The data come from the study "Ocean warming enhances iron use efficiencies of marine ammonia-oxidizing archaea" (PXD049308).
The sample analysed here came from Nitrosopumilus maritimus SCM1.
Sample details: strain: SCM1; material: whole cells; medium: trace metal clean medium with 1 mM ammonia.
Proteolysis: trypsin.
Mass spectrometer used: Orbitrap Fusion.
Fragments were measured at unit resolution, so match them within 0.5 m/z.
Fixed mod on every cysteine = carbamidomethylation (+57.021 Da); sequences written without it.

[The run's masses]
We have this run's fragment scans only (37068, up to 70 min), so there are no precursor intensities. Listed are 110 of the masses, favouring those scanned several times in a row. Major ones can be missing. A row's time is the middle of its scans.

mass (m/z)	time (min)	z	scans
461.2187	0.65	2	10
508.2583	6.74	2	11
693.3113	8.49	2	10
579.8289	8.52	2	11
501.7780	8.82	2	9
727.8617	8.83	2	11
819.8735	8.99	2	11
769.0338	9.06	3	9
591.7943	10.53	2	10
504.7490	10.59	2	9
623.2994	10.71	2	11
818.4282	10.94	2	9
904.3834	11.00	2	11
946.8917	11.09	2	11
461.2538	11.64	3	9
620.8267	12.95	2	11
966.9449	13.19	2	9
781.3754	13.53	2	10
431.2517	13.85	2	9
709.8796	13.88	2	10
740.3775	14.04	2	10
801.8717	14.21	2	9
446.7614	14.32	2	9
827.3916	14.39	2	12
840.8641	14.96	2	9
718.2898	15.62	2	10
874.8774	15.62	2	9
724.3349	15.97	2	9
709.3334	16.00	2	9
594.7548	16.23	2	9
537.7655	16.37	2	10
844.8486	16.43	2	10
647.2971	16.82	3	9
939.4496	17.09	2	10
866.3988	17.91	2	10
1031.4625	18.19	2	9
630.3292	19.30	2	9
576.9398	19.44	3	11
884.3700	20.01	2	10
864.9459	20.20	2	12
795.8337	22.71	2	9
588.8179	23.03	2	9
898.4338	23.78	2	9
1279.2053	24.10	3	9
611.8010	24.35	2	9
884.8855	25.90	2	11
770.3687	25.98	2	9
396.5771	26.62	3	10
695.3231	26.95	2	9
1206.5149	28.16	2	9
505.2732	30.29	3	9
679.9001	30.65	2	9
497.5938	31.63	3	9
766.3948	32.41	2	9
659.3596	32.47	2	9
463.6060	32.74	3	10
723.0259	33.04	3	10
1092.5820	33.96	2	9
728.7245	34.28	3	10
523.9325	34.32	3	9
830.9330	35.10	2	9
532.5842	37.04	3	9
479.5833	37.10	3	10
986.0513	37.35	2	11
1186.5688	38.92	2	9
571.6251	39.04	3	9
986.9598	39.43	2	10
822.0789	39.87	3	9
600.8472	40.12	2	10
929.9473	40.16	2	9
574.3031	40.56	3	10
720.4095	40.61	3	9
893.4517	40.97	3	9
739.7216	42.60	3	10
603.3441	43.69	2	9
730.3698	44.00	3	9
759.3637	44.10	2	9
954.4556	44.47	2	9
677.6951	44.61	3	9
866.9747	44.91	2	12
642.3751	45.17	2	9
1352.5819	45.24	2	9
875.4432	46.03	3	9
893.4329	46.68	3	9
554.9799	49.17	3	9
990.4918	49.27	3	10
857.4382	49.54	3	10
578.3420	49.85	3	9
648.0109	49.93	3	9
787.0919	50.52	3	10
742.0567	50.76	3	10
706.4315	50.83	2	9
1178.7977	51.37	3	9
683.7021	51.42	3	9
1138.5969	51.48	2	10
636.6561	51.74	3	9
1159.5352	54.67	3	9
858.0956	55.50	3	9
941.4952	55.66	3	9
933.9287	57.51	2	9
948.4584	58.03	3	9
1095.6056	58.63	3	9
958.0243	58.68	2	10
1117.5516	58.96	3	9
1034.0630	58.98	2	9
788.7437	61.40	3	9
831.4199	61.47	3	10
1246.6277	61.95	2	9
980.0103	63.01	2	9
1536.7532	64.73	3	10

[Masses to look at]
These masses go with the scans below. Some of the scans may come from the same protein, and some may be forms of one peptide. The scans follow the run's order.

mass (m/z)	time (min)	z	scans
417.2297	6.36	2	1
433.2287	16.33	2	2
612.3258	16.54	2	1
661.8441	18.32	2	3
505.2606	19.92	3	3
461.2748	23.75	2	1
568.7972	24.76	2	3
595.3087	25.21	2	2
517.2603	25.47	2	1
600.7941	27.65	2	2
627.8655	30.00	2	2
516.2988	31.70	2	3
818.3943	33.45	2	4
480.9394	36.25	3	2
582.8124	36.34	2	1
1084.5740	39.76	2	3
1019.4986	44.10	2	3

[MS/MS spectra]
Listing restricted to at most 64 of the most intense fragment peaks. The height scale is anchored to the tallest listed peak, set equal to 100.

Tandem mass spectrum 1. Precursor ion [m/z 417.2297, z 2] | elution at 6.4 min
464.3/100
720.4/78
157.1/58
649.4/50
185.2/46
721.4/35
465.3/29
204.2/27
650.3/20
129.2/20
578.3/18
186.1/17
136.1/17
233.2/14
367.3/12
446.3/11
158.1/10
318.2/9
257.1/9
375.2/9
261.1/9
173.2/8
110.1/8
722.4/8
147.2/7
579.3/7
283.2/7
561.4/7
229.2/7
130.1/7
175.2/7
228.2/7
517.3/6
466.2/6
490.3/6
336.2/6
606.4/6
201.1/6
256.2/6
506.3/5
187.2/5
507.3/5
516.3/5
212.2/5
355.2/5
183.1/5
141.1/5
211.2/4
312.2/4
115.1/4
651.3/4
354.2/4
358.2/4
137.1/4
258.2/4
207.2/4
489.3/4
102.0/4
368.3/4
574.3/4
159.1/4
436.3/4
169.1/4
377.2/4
Fragment assignments:
129.2: y1-H2O
136.1: Y immonium
147.2: y1
157.1: a2
185.2: b2
204.2: y2
228.2: a3
256.2: b3
367.3: y3
368.3: y3 M+1
446.3: y4-H2O
464.3: y4
465.3: y4 M+1
561.4: y5-NH3
578.3: y5
579.3: y5 M+1
649.4: y6
650.3: y6 M+1
720.4: y7
721.4: y7 M+1
Hits:
1. IAANPYGK (confidence 0.99)
From: Aminopeptidase (Nmar_0957, A9A2E2)

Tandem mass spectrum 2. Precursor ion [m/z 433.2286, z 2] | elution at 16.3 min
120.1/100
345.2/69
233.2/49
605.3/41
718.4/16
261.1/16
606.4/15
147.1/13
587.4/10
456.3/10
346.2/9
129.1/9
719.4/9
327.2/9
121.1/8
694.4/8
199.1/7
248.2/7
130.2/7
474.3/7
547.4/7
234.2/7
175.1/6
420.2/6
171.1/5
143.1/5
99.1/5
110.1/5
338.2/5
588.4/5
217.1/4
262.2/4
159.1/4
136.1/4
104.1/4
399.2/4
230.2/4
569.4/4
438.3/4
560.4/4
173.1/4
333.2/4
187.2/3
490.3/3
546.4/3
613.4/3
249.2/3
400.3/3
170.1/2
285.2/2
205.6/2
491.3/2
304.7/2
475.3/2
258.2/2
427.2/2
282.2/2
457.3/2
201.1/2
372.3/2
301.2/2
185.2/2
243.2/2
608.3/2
Fragment assignments:
104.1: M immonium
129.1: y1-H2O
147.1: y1
230.2: y2-H2O
233.2: a2
243.2: b2-H2O
248.2: y2
261.1: b2
327.2: y3-H2O
345.2: y3
456.3: y4-H2O
474.3: y4
475.3: y4 M+1
587.4: y5-H2O
605.3: y5
606.4: y5 M+1
718.4: y6
Hits:
1. FLMEPTK (confidence 0.99)
From: Aminopeptidase (Nmar_0957, A9A2E2)

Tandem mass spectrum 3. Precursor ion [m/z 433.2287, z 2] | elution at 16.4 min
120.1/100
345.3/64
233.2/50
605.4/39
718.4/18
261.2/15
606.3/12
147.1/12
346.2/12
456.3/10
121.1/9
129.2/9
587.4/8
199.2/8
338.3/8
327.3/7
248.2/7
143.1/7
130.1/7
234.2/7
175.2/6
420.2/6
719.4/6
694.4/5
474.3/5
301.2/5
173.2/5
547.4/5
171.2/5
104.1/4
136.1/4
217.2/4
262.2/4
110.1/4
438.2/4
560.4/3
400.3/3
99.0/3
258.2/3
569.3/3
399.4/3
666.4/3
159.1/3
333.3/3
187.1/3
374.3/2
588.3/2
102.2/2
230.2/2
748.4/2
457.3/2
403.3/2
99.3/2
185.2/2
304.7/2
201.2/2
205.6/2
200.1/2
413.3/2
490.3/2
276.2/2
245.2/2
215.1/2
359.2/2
The same precursor as scan 2 and at about the same time. Shared peaks include that scan's b2, y1, y2, y3, y4, y5 and y6.
Fragment assignments:
104.1: M immonium
129.2: y1-H2O
147.1: y1
230.2: y2-H2O
233.2: a2
248.2: y2
261.2: b2
327.3: y3-H2O
345.3: y3
374.3: b3-H2O
456.3: y4-H2O
474.3: y4
587.4: y5-H2O
605.4: y5
606.3: y5 M+1
718.4: y6
719.4: b6
Hits:
1. FLMEPTK (confidence 0.99)
From: Aminopeptidase (Nmar_0957, A9A2E2)

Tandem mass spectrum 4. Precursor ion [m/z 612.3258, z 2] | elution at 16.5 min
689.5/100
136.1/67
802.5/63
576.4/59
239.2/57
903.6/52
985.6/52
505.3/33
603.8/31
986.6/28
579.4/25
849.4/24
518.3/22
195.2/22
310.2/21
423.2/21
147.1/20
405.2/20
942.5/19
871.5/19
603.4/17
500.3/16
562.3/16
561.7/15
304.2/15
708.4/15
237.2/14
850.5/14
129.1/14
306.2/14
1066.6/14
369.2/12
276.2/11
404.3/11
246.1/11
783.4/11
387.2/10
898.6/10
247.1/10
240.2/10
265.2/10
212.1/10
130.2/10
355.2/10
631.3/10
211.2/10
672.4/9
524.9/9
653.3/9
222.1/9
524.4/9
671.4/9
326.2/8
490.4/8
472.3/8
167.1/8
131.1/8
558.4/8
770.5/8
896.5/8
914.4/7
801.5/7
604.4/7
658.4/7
Fragment assignments:
129.1: y1-H2O
136.1: Y immonium
147.1: y1
211.2: a2
239.2: b2
310.2: y2
326.2: b3
423.2: y3
524.4: y4
603.4: precursor-H2O²⁺
672.4: a6
770.5: y6
783.4: b7-H2O
801.5: b7
896.5: b8-H2O
898.6: y7
914.4: b8
985.6: y8
986.6: y8 M+1
Hits:
1. THSQFVTLYK (confidence 0.99)
From: Aminopeptidase (Nmar_0957, A9A2E2)

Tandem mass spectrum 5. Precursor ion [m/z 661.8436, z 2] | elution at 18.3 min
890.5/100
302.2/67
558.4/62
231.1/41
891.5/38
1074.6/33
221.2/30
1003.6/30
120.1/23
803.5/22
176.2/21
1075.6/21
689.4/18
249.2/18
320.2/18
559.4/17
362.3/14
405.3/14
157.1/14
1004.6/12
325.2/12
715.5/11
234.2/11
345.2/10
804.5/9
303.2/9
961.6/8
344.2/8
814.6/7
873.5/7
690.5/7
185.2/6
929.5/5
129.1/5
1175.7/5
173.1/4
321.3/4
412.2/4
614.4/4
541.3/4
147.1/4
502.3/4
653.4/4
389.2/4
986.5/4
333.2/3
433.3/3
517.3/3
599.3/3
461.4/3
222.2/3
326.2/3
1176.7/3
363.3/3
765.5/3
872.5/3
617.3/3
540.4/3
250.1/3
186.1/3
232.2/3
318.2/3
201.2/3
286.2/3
Fragment assignments:
129.1: y1-H2O
147.1: y1
221.2: a2
231.1: b2-H2O
234.2: y2
249.2: b2
302.2: b3-H2O
320.2: b3
344.2: y3-H2O
345.2: y3-NH3 or y6²⁺
362.3: y3
363.3: y3 M+1
405.3: a4
433.3: b4
461.4: y4
540.4: y5-H2O
541.3: y5-NH3
558.4: y5
559.4: y5 M+1
617.3: b6-NH3
689.4: y6
690.5: y6 M+1
765.5: b7
803.5: y7
804.5: y7 M+1
872.5: y8-H2O
873.5: y8-NH3
890.5: y8
891.5: y8 M+1
961.6: b9
986.5: y9-NH3
1003.6: y9
1004.6: y9 M+1
1074.6: y10
1075.6: y10 M+1
1175.7: y11
1176.7: b11
Hits:
1. FTAISNMPVQSK (confidence 0.99)
From: Aminopeptidase (Nmar_0957, A9A2E2)

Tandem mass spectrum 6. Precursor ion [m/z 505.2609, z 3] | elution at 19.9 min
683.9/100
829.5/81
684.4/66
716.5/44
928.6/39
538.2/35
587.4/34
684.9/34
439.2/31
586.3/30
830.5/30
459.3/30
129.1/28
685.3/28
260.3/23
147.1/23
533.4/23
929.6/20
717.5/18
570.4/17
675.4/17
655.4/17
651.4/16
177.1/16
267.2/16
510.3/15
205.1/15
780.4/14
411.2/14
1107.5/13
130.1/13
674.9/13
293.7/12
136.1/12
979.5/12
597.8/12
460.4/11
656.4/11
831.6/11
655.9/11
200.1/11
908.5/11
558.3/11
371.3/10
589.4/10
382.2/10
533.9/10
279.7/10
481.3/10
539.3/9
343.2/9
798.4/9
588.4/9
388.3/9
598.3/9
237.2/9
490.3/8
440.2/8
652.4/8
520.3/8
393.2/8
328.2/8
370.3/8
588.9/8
Fragment assignments:
129.1: y1-H2O
147.1: y1
177.1: a2
205.1: b2
260.3: y2
293.7: b5²⁺
343.2: b6²⁺
370.3: y3-H2O
371.3: y3-NH3
388.3: y3
459.3: y4
460.4: y4 M+1
533.4: y9²⁺
558.3: a5
570.4: y5-NH3
586.3: b5
587.4: y5
588.4: y5 M+1
597.8: y10²⁺
655.4: y11²⁺
683.9: y12²⁺
716.5: y6
717.5: y6 M+1
780.4: b7-H2O
798.4: b7
829.5: y7
830.5: y7 M+1
928.6: y8
929.6: y8 M+1
Hits:
1. FGDEHVLEQAQIK (confidence 0.99)
From: Aminopeptidase (Nmar_0957, A9A2E2)

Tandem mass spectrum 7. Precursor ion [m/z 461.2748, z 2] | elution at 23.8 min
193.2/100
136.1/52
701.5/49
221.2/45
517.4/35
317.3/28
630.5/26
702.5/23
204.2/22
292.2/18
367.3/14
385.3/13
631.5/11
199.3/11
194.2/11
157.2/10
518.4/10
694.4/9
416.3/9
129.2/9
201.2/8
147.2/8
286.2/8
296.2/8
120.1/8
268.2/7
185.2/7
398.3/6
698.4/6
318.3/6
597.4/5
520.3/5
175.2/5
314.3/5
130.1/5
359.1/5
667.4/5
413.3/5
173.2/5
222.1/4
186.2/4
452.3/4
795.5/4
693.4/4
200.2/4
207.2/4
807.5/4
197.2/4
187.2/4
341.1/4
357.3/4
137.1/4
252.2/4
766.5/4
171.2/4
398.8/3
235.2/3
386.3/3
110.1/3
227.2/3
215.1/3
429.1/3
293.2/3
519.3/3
Fragment assignments:
129.2: y1-H2O
136.1: Y immonium
147.2: y1
193.2: a2
204.2: y2
221.2: b2
292.2: b3
317.3: y3
398.3: y4-H2O
416.3: y4
517.4: y5
518.4: y5 M+1
630.5: y6
631.5: y6 M+1
701.5: y7
702.5: y7 M+1
Hits:
1. GYAITVLGK (confidence 0.99)
From: Aminopeptidase (Nmar_0957, A9A2E2)

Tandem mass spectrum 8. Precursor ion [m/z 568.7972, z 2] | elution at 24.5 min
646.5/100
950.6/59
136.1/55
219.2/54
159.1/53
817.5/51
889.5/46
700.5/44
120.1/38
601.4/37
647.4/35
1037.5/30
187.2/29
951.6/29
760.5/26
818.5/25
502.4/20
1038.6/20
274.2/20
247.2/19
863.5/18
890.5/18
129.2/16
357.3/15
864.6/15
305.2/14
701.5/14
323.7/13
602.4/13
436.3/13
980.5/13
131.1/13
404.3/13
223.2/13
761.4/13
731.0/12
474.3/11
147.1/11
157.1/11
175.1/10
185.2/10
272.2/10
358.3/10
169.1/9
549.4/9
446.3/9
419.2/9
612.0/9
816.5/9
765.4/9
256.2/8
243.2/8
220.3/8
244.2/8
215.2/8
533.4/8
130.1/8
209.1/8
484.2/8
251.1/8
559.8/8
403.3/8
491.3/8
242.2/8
Fragment assignments:
120.1: F immonium
129.2: a2
136.1: Y immonium
157.1: b2
175.1: y1
272.2: y2-NH3
419.2: y3-NH3
436.3: y3
474.3: b5-NH3
491.3: b5
549.4: y4
559.8: precursor-H2O²⁺
646.5: y5
647.4: y5 M+1
760.5: y6
761.4: y6 M+1
817.5: y7
818.5: y7 M+1
980.5: y8
1037.5: y9
1038.6: y9 M+1
Hits:
1. VGYGNPLFNR (confidence 0.99)
From: Aminopeptidase (Nmar_0957, A9A2E2)

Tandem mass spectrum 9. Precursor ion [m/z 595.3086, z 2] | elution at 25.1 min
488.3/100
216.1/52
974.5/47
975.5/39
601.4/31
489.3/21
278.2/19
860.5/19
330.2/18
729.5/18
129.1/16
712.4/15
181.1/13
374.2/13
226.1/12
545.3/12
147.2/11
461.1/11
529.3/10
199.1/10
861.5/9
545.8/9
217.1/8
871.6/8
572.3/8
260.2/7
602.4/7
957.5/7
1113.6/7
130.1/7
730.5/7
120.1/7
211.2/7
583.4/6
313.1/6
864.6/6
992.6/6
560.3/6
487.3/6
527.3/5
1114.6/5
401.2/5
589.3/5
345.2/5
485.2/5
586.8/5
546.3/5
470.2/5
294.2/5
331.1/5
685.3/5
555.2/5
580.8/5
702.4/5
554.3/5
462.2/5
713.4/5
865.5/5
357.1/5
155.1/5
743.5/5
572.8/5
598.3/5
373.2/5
Fragment assignments:
129.1: y1-H2O
147.2: y1
199.1: b2-NH3
216.1: b2
260.2: y2-H2O
278.2: y2
313.1: b3-NH3
330.2: b3
373.2: y3-H2O
374.2: y3-NH3
461.1: b4
462.2: b4 M+1
470.2: y4-H2O
488.3: y4
489.3: y4 M+1
572.3: b5-NH3
583.4: y5-H2O
589.3: b5
601.4: y5
602.4: y5 M+1
685.3: b6-NH3
702.4: b6
712.4: y6-NH3
713.4: y6-NH3 M+1
729.5: y6
730.5: y6 M+1
860.5: y7
861.5: y7 M+1
957.5: y8-NH3
974.5: y8
Hits:
1. SQNMQLPIMK (confidence 0.99)
From: Aminopeptidase (Nmar_0957, A9A2E2)

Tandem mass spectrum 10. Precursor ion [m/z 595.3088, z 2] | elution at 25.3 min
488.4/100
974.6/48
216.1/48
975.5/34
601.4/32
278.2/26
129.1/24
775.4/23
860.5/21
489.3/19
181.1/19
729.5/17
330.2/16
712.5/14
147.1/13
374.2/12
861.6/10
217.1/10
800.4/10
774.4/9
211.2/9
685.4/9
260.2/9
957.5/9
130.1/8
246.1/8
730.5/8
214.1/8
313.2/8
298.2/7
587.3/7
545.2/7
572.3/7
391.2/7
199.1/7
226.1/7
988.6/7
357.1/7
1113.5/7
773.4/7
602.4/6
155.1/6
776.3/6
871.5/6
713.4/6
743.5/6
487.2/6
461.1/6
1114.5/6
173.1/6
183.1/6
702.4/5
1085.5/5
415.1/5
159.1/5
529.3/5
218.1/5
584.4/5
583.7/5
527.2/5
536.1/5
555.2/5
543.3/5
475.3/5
Same precursor as scan 9 and at about the same time. Shared peaks include scan 9's b6, y1, y2, y4, y5, y6, y7 and y8.
Fragment assignments:
129.1: y1-H2O
147.1: y1
199.1: b2-NH3
216.1: b2
260.2: y2-H2O
278.2: y2
313.2: b3-NH3
330.2: b3
374.2: y3-NH3
391.2: y3
461.1: b4
488.4: y4
489.3: y4 M+1
572.3: b5-NH3
584.4: y5-NH3
601.4: y5
602.4: y5 M+1
685.4: b6-NH3
702.4: b6
712.5: y6-NH3
713.4: y6-NH3 M+1
729.5: y6
730.5: y6 M+1
860.5: y7
861.6: y7 M+1
957.5: y8-NH3
974.6: y8
975.5: y8 M+1
1085.5: y9-NH3
Hits:
1. SQNMQLPIMK (confidence 0.99)
From: Aminopeptidase (Nmar_0957, A9A2E2)

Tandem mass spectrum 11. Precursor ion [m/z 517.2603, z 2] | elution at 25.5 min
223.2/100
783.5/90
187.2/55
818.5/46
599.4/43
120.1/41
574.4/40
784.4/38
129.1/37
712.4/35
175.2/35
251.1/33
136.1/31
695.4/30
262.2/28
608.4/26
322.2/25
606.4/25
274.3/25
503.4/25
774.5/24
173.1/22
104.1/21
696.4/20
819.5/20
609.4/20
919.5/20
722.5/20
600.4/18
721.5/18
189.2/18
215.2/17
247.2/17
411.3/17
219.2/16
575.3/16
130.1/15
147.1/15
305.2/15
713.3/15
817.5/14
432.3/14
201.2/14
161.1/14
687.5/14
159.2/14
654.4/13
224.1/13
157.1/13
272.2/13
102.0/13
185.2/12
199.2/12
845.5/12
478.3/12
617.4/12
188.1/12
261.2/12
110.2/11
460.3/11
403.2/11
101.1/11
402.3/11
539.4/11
Fragment assignments:
120.1: F immonium
136.1: Y immonium
157.1: y1-H2O
175.2: y1
223.2: a2
251.1: b2
305.2: y2-NH3
322.2: b3 or y2
599.4: y4
600.4: y4 M+1
695.4: b6-NH3 or y5-NH3
712.4: y5
713.3: y5 M+1
783.5: y6
784.4: y6 M+1
Hits:
1. SYAINYFR (confidence 0.99)
From: Aminopeptidase (Nmar_0957, A9A2E2)

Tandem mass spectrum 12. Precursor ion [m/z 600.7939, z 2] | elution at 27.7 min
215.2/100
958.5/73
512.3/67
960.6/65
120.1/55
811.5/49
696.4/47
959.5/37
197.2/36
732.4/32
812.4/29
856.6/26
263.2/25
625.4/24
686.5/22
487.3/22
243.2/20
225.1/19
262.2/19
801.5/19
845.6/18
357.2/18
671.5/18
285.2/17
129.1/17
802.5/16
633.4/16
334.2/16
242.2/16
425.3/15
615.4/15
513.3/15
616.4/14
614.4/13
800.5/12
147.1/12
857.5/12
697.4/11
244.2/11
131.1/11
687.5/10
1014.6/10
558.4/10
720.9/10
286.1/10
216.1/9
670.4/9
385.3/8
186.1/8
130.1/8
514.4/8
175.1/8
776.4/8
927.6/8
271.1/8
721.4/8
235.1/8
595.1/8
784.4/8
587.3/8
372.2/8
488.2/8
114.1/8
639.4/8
Fragment assignments:
120.1: F immonium
147.1: y1
215.2: a2
225.1: b2-H2O
243.2: b2
262.2: y2
372.2: b3-H2O
425.3: y3
487.3: b4-H2O
512.3: y4
513.3: y4 M+1
558.4: b5-H2O
625.4: y5
671.5: b6-H2O
696.4: y6
697.4: y6 M+1
776.4: b7
811.5: y7
812.4: y7 M+1
958.5: y8
959.5: y8 M+1
Hits:
1. EIFDAISYDK (confidence 0.99)
From: Aminopeptidase (Nmar_0957, A9A2E2)

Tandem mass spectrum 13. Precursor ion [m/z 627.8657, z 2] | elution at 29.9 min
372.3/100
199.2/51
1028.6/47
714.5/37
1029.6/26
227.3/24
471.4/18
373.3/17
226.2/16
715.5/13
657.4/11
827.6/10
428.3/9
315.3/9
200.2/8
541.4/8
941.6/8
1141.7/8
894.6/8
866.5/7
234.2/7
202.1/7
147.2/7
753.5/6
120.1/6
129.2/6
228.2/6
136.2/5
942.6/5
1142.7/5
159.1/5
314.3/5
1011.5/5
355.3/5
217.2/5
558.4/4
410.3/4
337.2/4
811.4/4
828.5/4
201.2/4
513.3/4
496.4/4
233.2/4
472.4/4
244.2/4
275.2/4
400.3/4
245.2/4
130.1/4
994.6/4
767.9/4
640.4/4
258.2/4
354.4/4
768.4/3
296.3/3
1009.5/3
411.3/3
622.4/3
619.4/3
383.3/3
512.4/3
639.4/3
Fragment assignments:
129.2: y1-H2O
147.2: y1
159.1: W immonium
199.2: a2
227.3: b2
258.2: y2-NH3
275.2: y2
296.3: b3-H2O
314.3: b3
354.4: y3-H2O
355.3: y3-NH3
372.3: y3
373.3: y3 M+1
400.3: a4
410.3: b4-H2O
428.3: b4
471.4: y4
472.4: y4 M+1
541.4: b5
639.4: y5-H2O
640.4: y5-NH3
657.4: y5
714.5: y6
715.5: y6 M+1
827.6: y7
828.5: y7 M+1
866.5: b8-NH3
941.6: y8
942.6: y8 M+1
1011.5: y9-NH3
1028.6: y9
1029.6: y9 M+1
1141.7: y10
1142.7: y10 M+1
Hits:
1. ILSNLGWVPQK (confidence 0.99)
From: Aminopeptidase (Nmar_0957, A9A2E2)

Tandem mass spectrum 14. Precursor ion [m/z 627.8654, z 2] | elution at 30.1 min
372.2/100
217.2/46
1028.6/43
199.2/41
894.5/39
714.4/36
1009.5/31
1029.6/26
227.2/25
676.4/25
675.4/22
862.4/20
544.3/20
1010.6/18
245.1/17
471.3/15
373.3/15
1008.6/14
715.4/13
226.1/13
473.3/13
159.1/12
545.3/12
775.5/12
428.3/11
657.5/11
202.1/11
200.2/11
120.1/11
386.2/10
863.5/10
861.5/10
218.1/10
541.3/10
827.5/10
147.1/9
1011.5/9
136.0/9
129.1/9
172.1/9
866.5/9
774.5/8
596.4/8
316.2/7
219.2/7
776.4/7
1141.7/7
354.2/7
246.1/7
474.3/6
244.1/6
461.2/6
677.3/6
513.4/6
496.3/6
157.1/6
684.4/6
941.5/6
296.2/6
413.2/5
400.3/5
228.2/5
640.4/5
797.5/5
Same precursor as scan 13 and at about the same time. Shared peaks include scan 13's y3, y4, y5, y6, y7, y8, y9 and y10.
Fragment assignments:
129.1: y1-H2O
147.1: y1
159.1: W immonium
199.2: a2
227.2: b2
296.2: b3-H2O
354.2: y3-H2O
372.2: y3
373.3: y3 M+1
400.3: a4
428.3: b4
471.3: y4
513.4: a5
541.3: b5
640.4: y5-NH3
657.5: y5
714.4: y6
715.4: y6 M+1
827.5: y7
866.5: b8-NH3
941.5: y8
1028.6: y9
1029.6: y9 M+1
1141.7: y10
Hits:
1. ILSNLGWVPQK (confidence 0.99)
From: Aminopeptidase (Nmar_0957, A9A2E2)

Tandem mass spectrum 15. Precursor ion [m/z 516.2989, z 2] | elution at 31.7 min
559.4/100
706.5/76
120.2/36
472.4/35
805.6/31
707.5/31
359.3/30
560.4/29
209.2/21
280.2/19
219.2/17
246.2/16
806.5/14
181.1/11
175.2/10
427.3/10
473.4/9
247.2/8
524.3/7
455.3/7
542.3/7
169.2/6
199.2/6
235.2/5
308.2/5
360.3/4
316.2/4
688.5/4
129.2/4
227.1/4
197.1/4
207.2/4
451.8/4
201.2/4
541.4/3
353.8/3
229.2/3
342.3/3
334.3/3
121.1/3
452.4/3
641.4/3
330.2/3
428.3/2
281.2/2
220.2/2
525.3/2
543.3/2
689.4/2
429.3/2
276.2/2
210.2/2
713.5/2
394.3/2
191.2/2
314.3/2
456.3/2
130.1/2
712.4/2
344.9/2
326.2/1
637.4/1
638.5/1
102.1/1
Fragment assignments:
102.1: a1
120.2: F immonium
175.2: y1
199.2: a2
209.2: b2-H2O
227.1: b2
229.2: y2-NH3
246.2: y2
280.2: y5²⁺
308.2: b3-H2O
326.2: b3
342.3: y3-NH3
353.8: y6²⁺
359.3: y3
360.3: y3 M+1
451.8: y8²⁺
472.4: y4
541.4: y5-H2O
559.4: y5
688.5: y6-H2O
706.5: y6
707.5: y6 M+1
805.6: y7
806.5: y7 M+1
Hits:
1. EPVFSIIAR (confidence 0.99)
From: Aminopeptidase (Nmar_0957, A9A2E2)

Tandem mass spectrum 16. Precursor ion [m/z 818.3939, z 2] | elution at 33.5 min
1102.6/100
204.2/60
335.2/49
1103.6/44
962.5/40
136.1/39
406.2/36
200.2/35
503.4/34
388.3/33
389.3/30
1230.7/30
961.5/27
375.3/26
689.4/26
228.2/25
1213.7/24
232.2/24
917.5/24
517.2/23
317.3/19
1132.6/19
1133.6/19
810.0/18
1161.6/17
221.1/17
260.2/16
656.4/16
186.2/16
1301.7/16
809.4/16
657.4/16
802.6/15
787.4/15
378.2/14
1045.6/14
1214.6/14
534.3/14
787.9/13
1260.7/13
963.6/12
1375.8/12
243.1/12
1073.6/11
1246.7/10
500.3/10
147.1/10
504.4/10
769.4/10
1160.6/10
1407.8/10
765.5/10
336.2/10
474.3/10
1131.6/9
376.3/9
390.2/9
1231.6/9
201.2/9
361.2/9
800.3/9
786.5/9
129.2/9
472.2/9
Fragment assignments:
129.2: y1-H2O
147.1: y1
186.2: y2-H2O
204.2: y2
221.1: b2
317.3: y3
335.2: b3
378.2: a4
388.3: y4
406.2: b4
503.4: y5
504.4: y5 M+1
517.2: b5-NH3
534.3: b5
689.4: y6
802.6: y7
809.4: precursor-H2O²⁺
917.5: y8
1045.6: y9
1102.6: y10
1103.6: y10 M+1
1213.7: y11-NH3
1214.6: y11-NH3 M+1
1230.7: y11
1231.6: y11 M+1
1301.7: y12
Hits:
1. YGNAQGQDLWDAIGK (confidence 0.99)
From: Aminopeptidase (Nmar_0957, A9A2E2)

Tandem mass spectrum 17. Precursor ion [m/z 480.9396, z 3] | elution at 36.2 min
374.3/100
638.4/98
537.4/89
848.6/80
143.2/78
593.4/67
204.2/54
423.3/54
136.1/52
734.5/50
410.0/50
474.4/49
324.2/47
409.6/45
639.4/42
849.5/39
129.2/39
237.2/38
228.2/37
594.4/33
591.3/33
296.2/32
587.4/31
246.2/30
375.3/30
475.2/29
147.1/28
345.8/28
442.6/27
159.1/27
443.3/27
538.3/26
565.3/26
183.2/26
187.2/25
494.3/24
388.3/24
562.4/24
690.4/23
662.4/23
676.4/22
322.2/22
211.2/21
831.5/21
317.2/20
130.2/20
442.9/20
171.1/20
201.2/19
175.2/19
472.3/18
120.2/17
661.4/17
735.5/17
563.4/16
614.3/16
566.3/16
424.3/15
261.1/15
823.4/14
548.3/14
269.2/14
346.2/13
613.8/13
Fragment assignments:
129.2: y1-H2O
136.1: Y immonium
143.2: a2
147.1: y1
159.1: W immonium
171.1: b2
187.2: y2-NH3
204.2: y2
269.2: y5²⁺
317.2: y3
345.8: b6²⁺
374.3: y4
375.3: y4 M+1
474.4: y9²⁺
494.3: b4
537.4: y5
538.3: y5 M+1
565.3: a5
593.4: b5
594.4: b5 M+1
638.4: y6
639.4: y6 M+1
690.4: b6
831.5: y8-NH3
848.6: y8
849.5: y8 M+1
Hits:
1. GLWHVPITYGLGK (confidence 0.99)
From: Aminopeptidase (Nmar_0957, A9A2E2)

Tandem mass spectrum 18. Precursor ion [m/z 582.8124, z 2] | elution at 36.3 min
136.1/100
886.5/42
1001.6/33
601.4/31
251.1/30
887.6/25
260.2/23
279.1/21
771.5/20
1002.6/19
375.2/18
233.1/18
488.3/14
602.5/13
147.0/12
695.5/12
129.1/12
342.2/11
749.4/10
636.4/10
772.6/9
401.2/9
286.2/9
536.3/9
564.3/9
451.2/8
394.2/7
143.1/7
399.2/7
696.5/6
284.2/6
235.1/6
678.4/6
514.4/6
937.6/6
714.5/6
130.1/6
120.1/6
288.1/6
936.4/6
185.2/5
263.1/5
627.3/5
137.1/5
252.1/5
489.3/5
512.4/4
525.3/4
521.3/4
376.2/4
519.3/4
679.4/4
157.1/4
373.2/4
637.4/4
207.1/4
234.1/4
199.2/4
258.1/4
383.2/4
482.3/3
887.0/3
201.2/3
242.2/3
Fragment assignments:
129.1: y1-H2O
147.0: y1
242.2: y2-H2O
251.1: a2
260.2: y2
279.1: b2
375.2: y3
394.2: b3
451.2: b4
488.3: y4
489.3: y4 M+1
536.3: a5
564.3: b5
601.4: y5
602.5: y5 M+1
714.5: y6
771.5: y7
772.6: y7 M+1
886.5: y8
1001.6: y9
1002.6: y9 M+1
Hits:
1. YDDGILLDLK (confidence 0.99)
From: Aminopeptidase (Nmar_0957, A9A2E2)

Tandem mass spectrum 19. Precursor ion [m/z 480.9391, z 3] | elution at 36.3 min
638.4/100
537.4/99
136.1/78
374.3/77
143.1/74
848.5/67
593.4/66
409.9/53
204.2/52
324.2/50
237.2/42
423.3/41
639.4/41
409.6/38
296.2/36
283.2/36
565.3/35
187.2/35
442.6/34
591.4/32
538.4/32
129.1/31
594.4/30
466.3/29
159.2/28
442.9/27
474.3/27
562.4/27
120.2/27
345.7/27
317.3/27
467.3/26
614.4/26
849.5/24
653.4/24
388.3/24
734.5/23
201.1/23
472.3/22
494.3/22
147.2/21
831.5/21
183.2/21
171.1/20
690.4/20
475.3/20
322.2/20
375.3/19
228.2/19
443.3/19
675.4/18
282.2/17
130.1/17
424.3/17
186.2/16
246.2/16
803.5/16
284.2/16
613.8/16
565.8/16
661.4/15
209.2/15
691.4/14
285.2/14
The same precursor as scan 17 and at about the same time. Recurring here: scan 17's y1, y2, y3, y4, y5, y6, y8 and y9²⁺.
Fragment assignments:
129.1: y1-H2O
136.1: Y immonium
143.1: a2
147.2: y1
159.2: W immonium
171.1: b2
186.2: y2-H2O
204.2: y2
317.3: y3
345.7: b6²⁺
374.3: y4
375.3: y4 M+1
474.3: y9²⁺
494.3: b4
537.4: y5
538.4: y5 M+1
593.4: b5
594.4: b5 M+1
638.4: y6
639.4: y6 M+1
690.4: b6
734.5: y7-NH3
803.5: b7
831.5: y8-NH3
848.5: y8
849.5: y8 M+1
Hits:
1. GLWHVPITYGLGK (confidence 0.99)
From: Aminopeptidase (Nmar_0957, A9A2E2)

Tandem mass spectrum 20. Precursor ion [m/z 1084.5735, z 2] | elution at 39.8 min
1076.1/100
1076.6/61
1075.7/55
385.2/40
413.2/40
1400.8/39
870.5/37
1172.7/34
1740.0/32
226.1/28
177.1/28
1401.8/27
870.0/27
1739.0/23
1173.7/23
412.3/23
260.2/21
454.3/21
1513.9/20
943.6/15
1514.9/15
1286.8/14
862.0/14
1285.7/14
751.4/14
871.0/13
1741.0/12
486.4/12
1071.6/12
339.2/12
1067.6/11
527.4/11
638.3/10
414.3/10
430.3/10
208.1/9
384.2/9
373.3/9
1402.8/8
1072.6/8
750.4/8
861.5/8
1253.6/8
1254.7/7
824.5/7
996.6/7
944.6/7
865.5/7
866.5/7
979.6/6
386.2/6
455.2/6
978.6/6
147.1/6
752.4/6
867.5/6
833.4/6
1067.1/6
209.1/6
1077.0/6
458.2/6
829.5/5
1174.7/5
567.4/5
Fragment assignments:
147.1: y1
208.1: b2-H2O
226.1: b2
260.2: y2
373.3: y3
412.3: b4-H2O
413.2: b4-NH3
414.3: b4-NH3 M+1
430.3: b4
486.4: y4
527.4: b5
638.3: b6-NH3
750.4: b7-H2O
751.4: b7-NH3
752.4: b7-NH3 M+1
829.5: y7
865.5: b8-H2O
870.0: y15²⁺
943.6: y8
944.6: y8 M+1
978.6: b9-H2O
979.6: b9-NH3
996.6: b9
1071.6: y9
1072.6: y9 M+1
1075.7: precursor-H2O²⁺
1172.7: y10
1173.7: y10 M+1
1285.7: y11
1286.8: y11 M+1
1400.8: y12
1401.8: y12 M+1
1513.9: y13
1514.9: y13 M+1
1739.0: y15
Hits:
1. QPGFPQIDITQNNNDLIIK (confidence 0.99)
From: Aminopeptidase (Nmar_0957, A9A2E2)

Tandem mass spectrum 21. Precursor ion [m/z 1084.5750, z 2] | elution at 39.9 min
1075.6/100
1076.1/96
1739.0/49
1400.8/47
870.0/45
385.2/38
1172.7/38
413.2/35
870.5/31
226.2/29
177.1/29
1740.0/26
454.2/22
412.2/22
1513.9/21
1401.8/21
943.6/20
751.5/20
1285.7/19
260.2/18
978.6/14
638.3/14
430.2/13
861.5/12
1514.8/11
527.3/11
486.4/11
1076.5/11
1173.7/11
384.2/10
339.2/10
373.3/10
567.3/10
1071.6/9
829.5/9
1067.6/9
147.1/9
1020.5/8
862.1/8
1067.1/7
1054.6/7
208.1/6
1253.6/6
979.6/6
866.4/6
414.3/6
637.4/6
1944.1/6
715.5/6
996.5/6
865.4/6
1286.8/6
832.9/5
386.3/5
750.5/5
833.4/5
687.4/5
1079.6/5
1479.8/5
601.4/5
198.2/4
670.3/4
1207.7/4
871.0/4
The same precursor as scan 20 and at about the same time. The peaks in common include that scan's y8, y9, y10, y11, y12, y13, y15 and y15²⁺.
Fragment assignments:
147.1: y1
198.2: a2
208.1: b2-H2O
226.2: b2
260.2: y2
373.3: y3
412.2: b4-H2O
413.2: b4-NH3
414.3: b4-NH3 M+1
430.2: b4
486.4: y4
527.3: b5
601.4: y5
637.4: b6-H2O
638.3: b6-NH3
715.5: y6
750.5: b7-H2O
751.5: b7-NH3
829.5: y7
865.4: b8-H2O
866.4: b8-NH3
870.0: y15²⁺
943.6: y8
978.6: b9-H2O
996.5: b9
1020.5: y18²⁺
1054.6: y9-NH3
1071.6: y9
1075.6: precursor-H2O²⁺
1079.6: b10-H2O
1172.7: y10
1173.7: y10 M+1
1207.7: b11-H2O
1285.7: y11
1286.8: y11 M+1
1400.8: y12
1401.8: y12 M+1
1513.9: y13
1514.8: y13 M+1
1739.0: y15
1740.0: y15 M+1
Hits:
1. QPGFPQIDITQNNNDLIIK (confidence 0.99)
From: Aminopeptidase (Nmar_0957, A9A2E2)

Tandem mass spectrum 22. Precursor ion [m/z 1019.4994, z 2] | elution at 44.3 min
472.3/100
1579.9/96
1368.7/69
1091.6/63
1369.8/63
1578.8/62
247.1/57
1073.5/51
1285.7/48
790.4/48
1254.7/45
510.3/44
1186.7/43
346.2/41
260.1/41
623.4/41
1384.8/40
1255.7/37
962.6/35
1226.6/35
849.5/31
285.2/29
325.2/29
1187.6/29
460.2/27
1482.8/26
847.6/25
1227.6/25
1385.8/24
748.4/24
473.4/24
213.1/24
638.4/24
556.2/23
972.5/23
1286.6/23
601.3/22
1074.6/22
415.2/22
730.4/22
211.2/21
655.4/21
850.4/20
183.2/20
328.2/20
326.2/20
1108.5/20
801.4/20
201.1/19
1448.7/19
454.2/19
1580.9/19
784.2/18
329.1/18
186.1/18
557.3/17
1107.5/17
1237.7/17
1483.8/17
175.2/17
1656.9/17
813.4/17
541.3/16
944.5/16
Fragment assignments:
247.1: b2
260.1: y2
328.2: b3-H2O
346.2: b3
460.2: b4
472.3: y4
473.4: y4 M+1
557.3: b5
601.3: y5
730.4: y6-H2O
748.4: y6
849.5: y7
850.4: y7 M+1
962.6: y8
1091.6: y9
1237.7: y10-NH3
1254.7: y10
1255.7: y10 M+1
1368.7: y11
1369.8: y11 M+1
1578.8: y13
Hits:
1. MDVNPINYELTFEPDLK (confidence 0.99)
From: Aminopeptidase (Nmar_0957, A9A2E2)

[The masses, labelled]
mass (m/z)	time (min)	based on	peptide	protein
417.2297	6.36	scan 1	IAANPYGK	Aminopeptidase (A9A2E2)
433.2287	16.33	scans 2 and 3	FLMEPTK	Aminopeptidase (A9A2E2)
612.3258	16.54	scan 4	THSQFVTLYK	Aminopeptidase (A9A2E2)
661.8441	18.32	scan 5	FTAISNMPVQSK	Aminopeptidase (A9A2E2)
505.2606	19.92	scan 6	FGDEHVLEQAQIK	Aminopeptidase (A9A2E2)
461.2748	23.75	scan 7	GYAITVLGK	Aminopeptidase (A9A2E2)
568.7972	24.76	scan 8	VGYGNPLFNR	Aminopeptidase (A9A2E2)
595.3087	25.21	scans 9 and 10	SQNMQLPIMK	Aminopeptidase (A9A2E2)
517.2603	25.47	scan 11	SYAINYFR	Aminopeptidase (A9A2E2)
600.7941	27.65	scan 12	EIFDAISYDK	Aminopeptidase (A9A2E2)
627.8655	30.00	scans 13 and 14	ILSNLGWVPQK	Aminopeptidase (A9A2E2)
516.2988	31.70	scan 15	EPVFSIIAR	Aminopeptidase (A9A2E2)
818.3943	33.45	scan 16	YGNAQGQDLWDAIGK	Aminopeptidase (A9A2E2)
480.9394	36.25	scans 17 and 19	GLWHVPITYGLGK	Aminopeptidase (A9A2E2)
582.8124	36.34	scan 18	YDDGILLDLK	Aminopeptidase (A9A2E2)
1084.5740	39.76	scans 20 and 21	QPGFPQIDITQNNNDLIIK	Aminopeptidase (A9A2E2)
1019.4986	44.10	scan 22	MDVNPINYELTFEPDLK	Aminopeptidase (A9A2E2)

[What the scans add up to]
- Scans 1, 2, 3, 4, 5, 6, 7, 8, 9, 10, 11, 12, 13, 14, 15, 16, 17, 18, 19, 20, 21 and 22: 17 peptides of Aminopeptidase (Nmar_0957, A9A2E2). These scans cover residues 1-17, 151-162, 368-377, 407-421, 437-455, 459-465, 470-482, 518-527, 602-609, 611-621, 632-653, 670-678, 684-693, 731-748 and 766-775 of its 830 residues.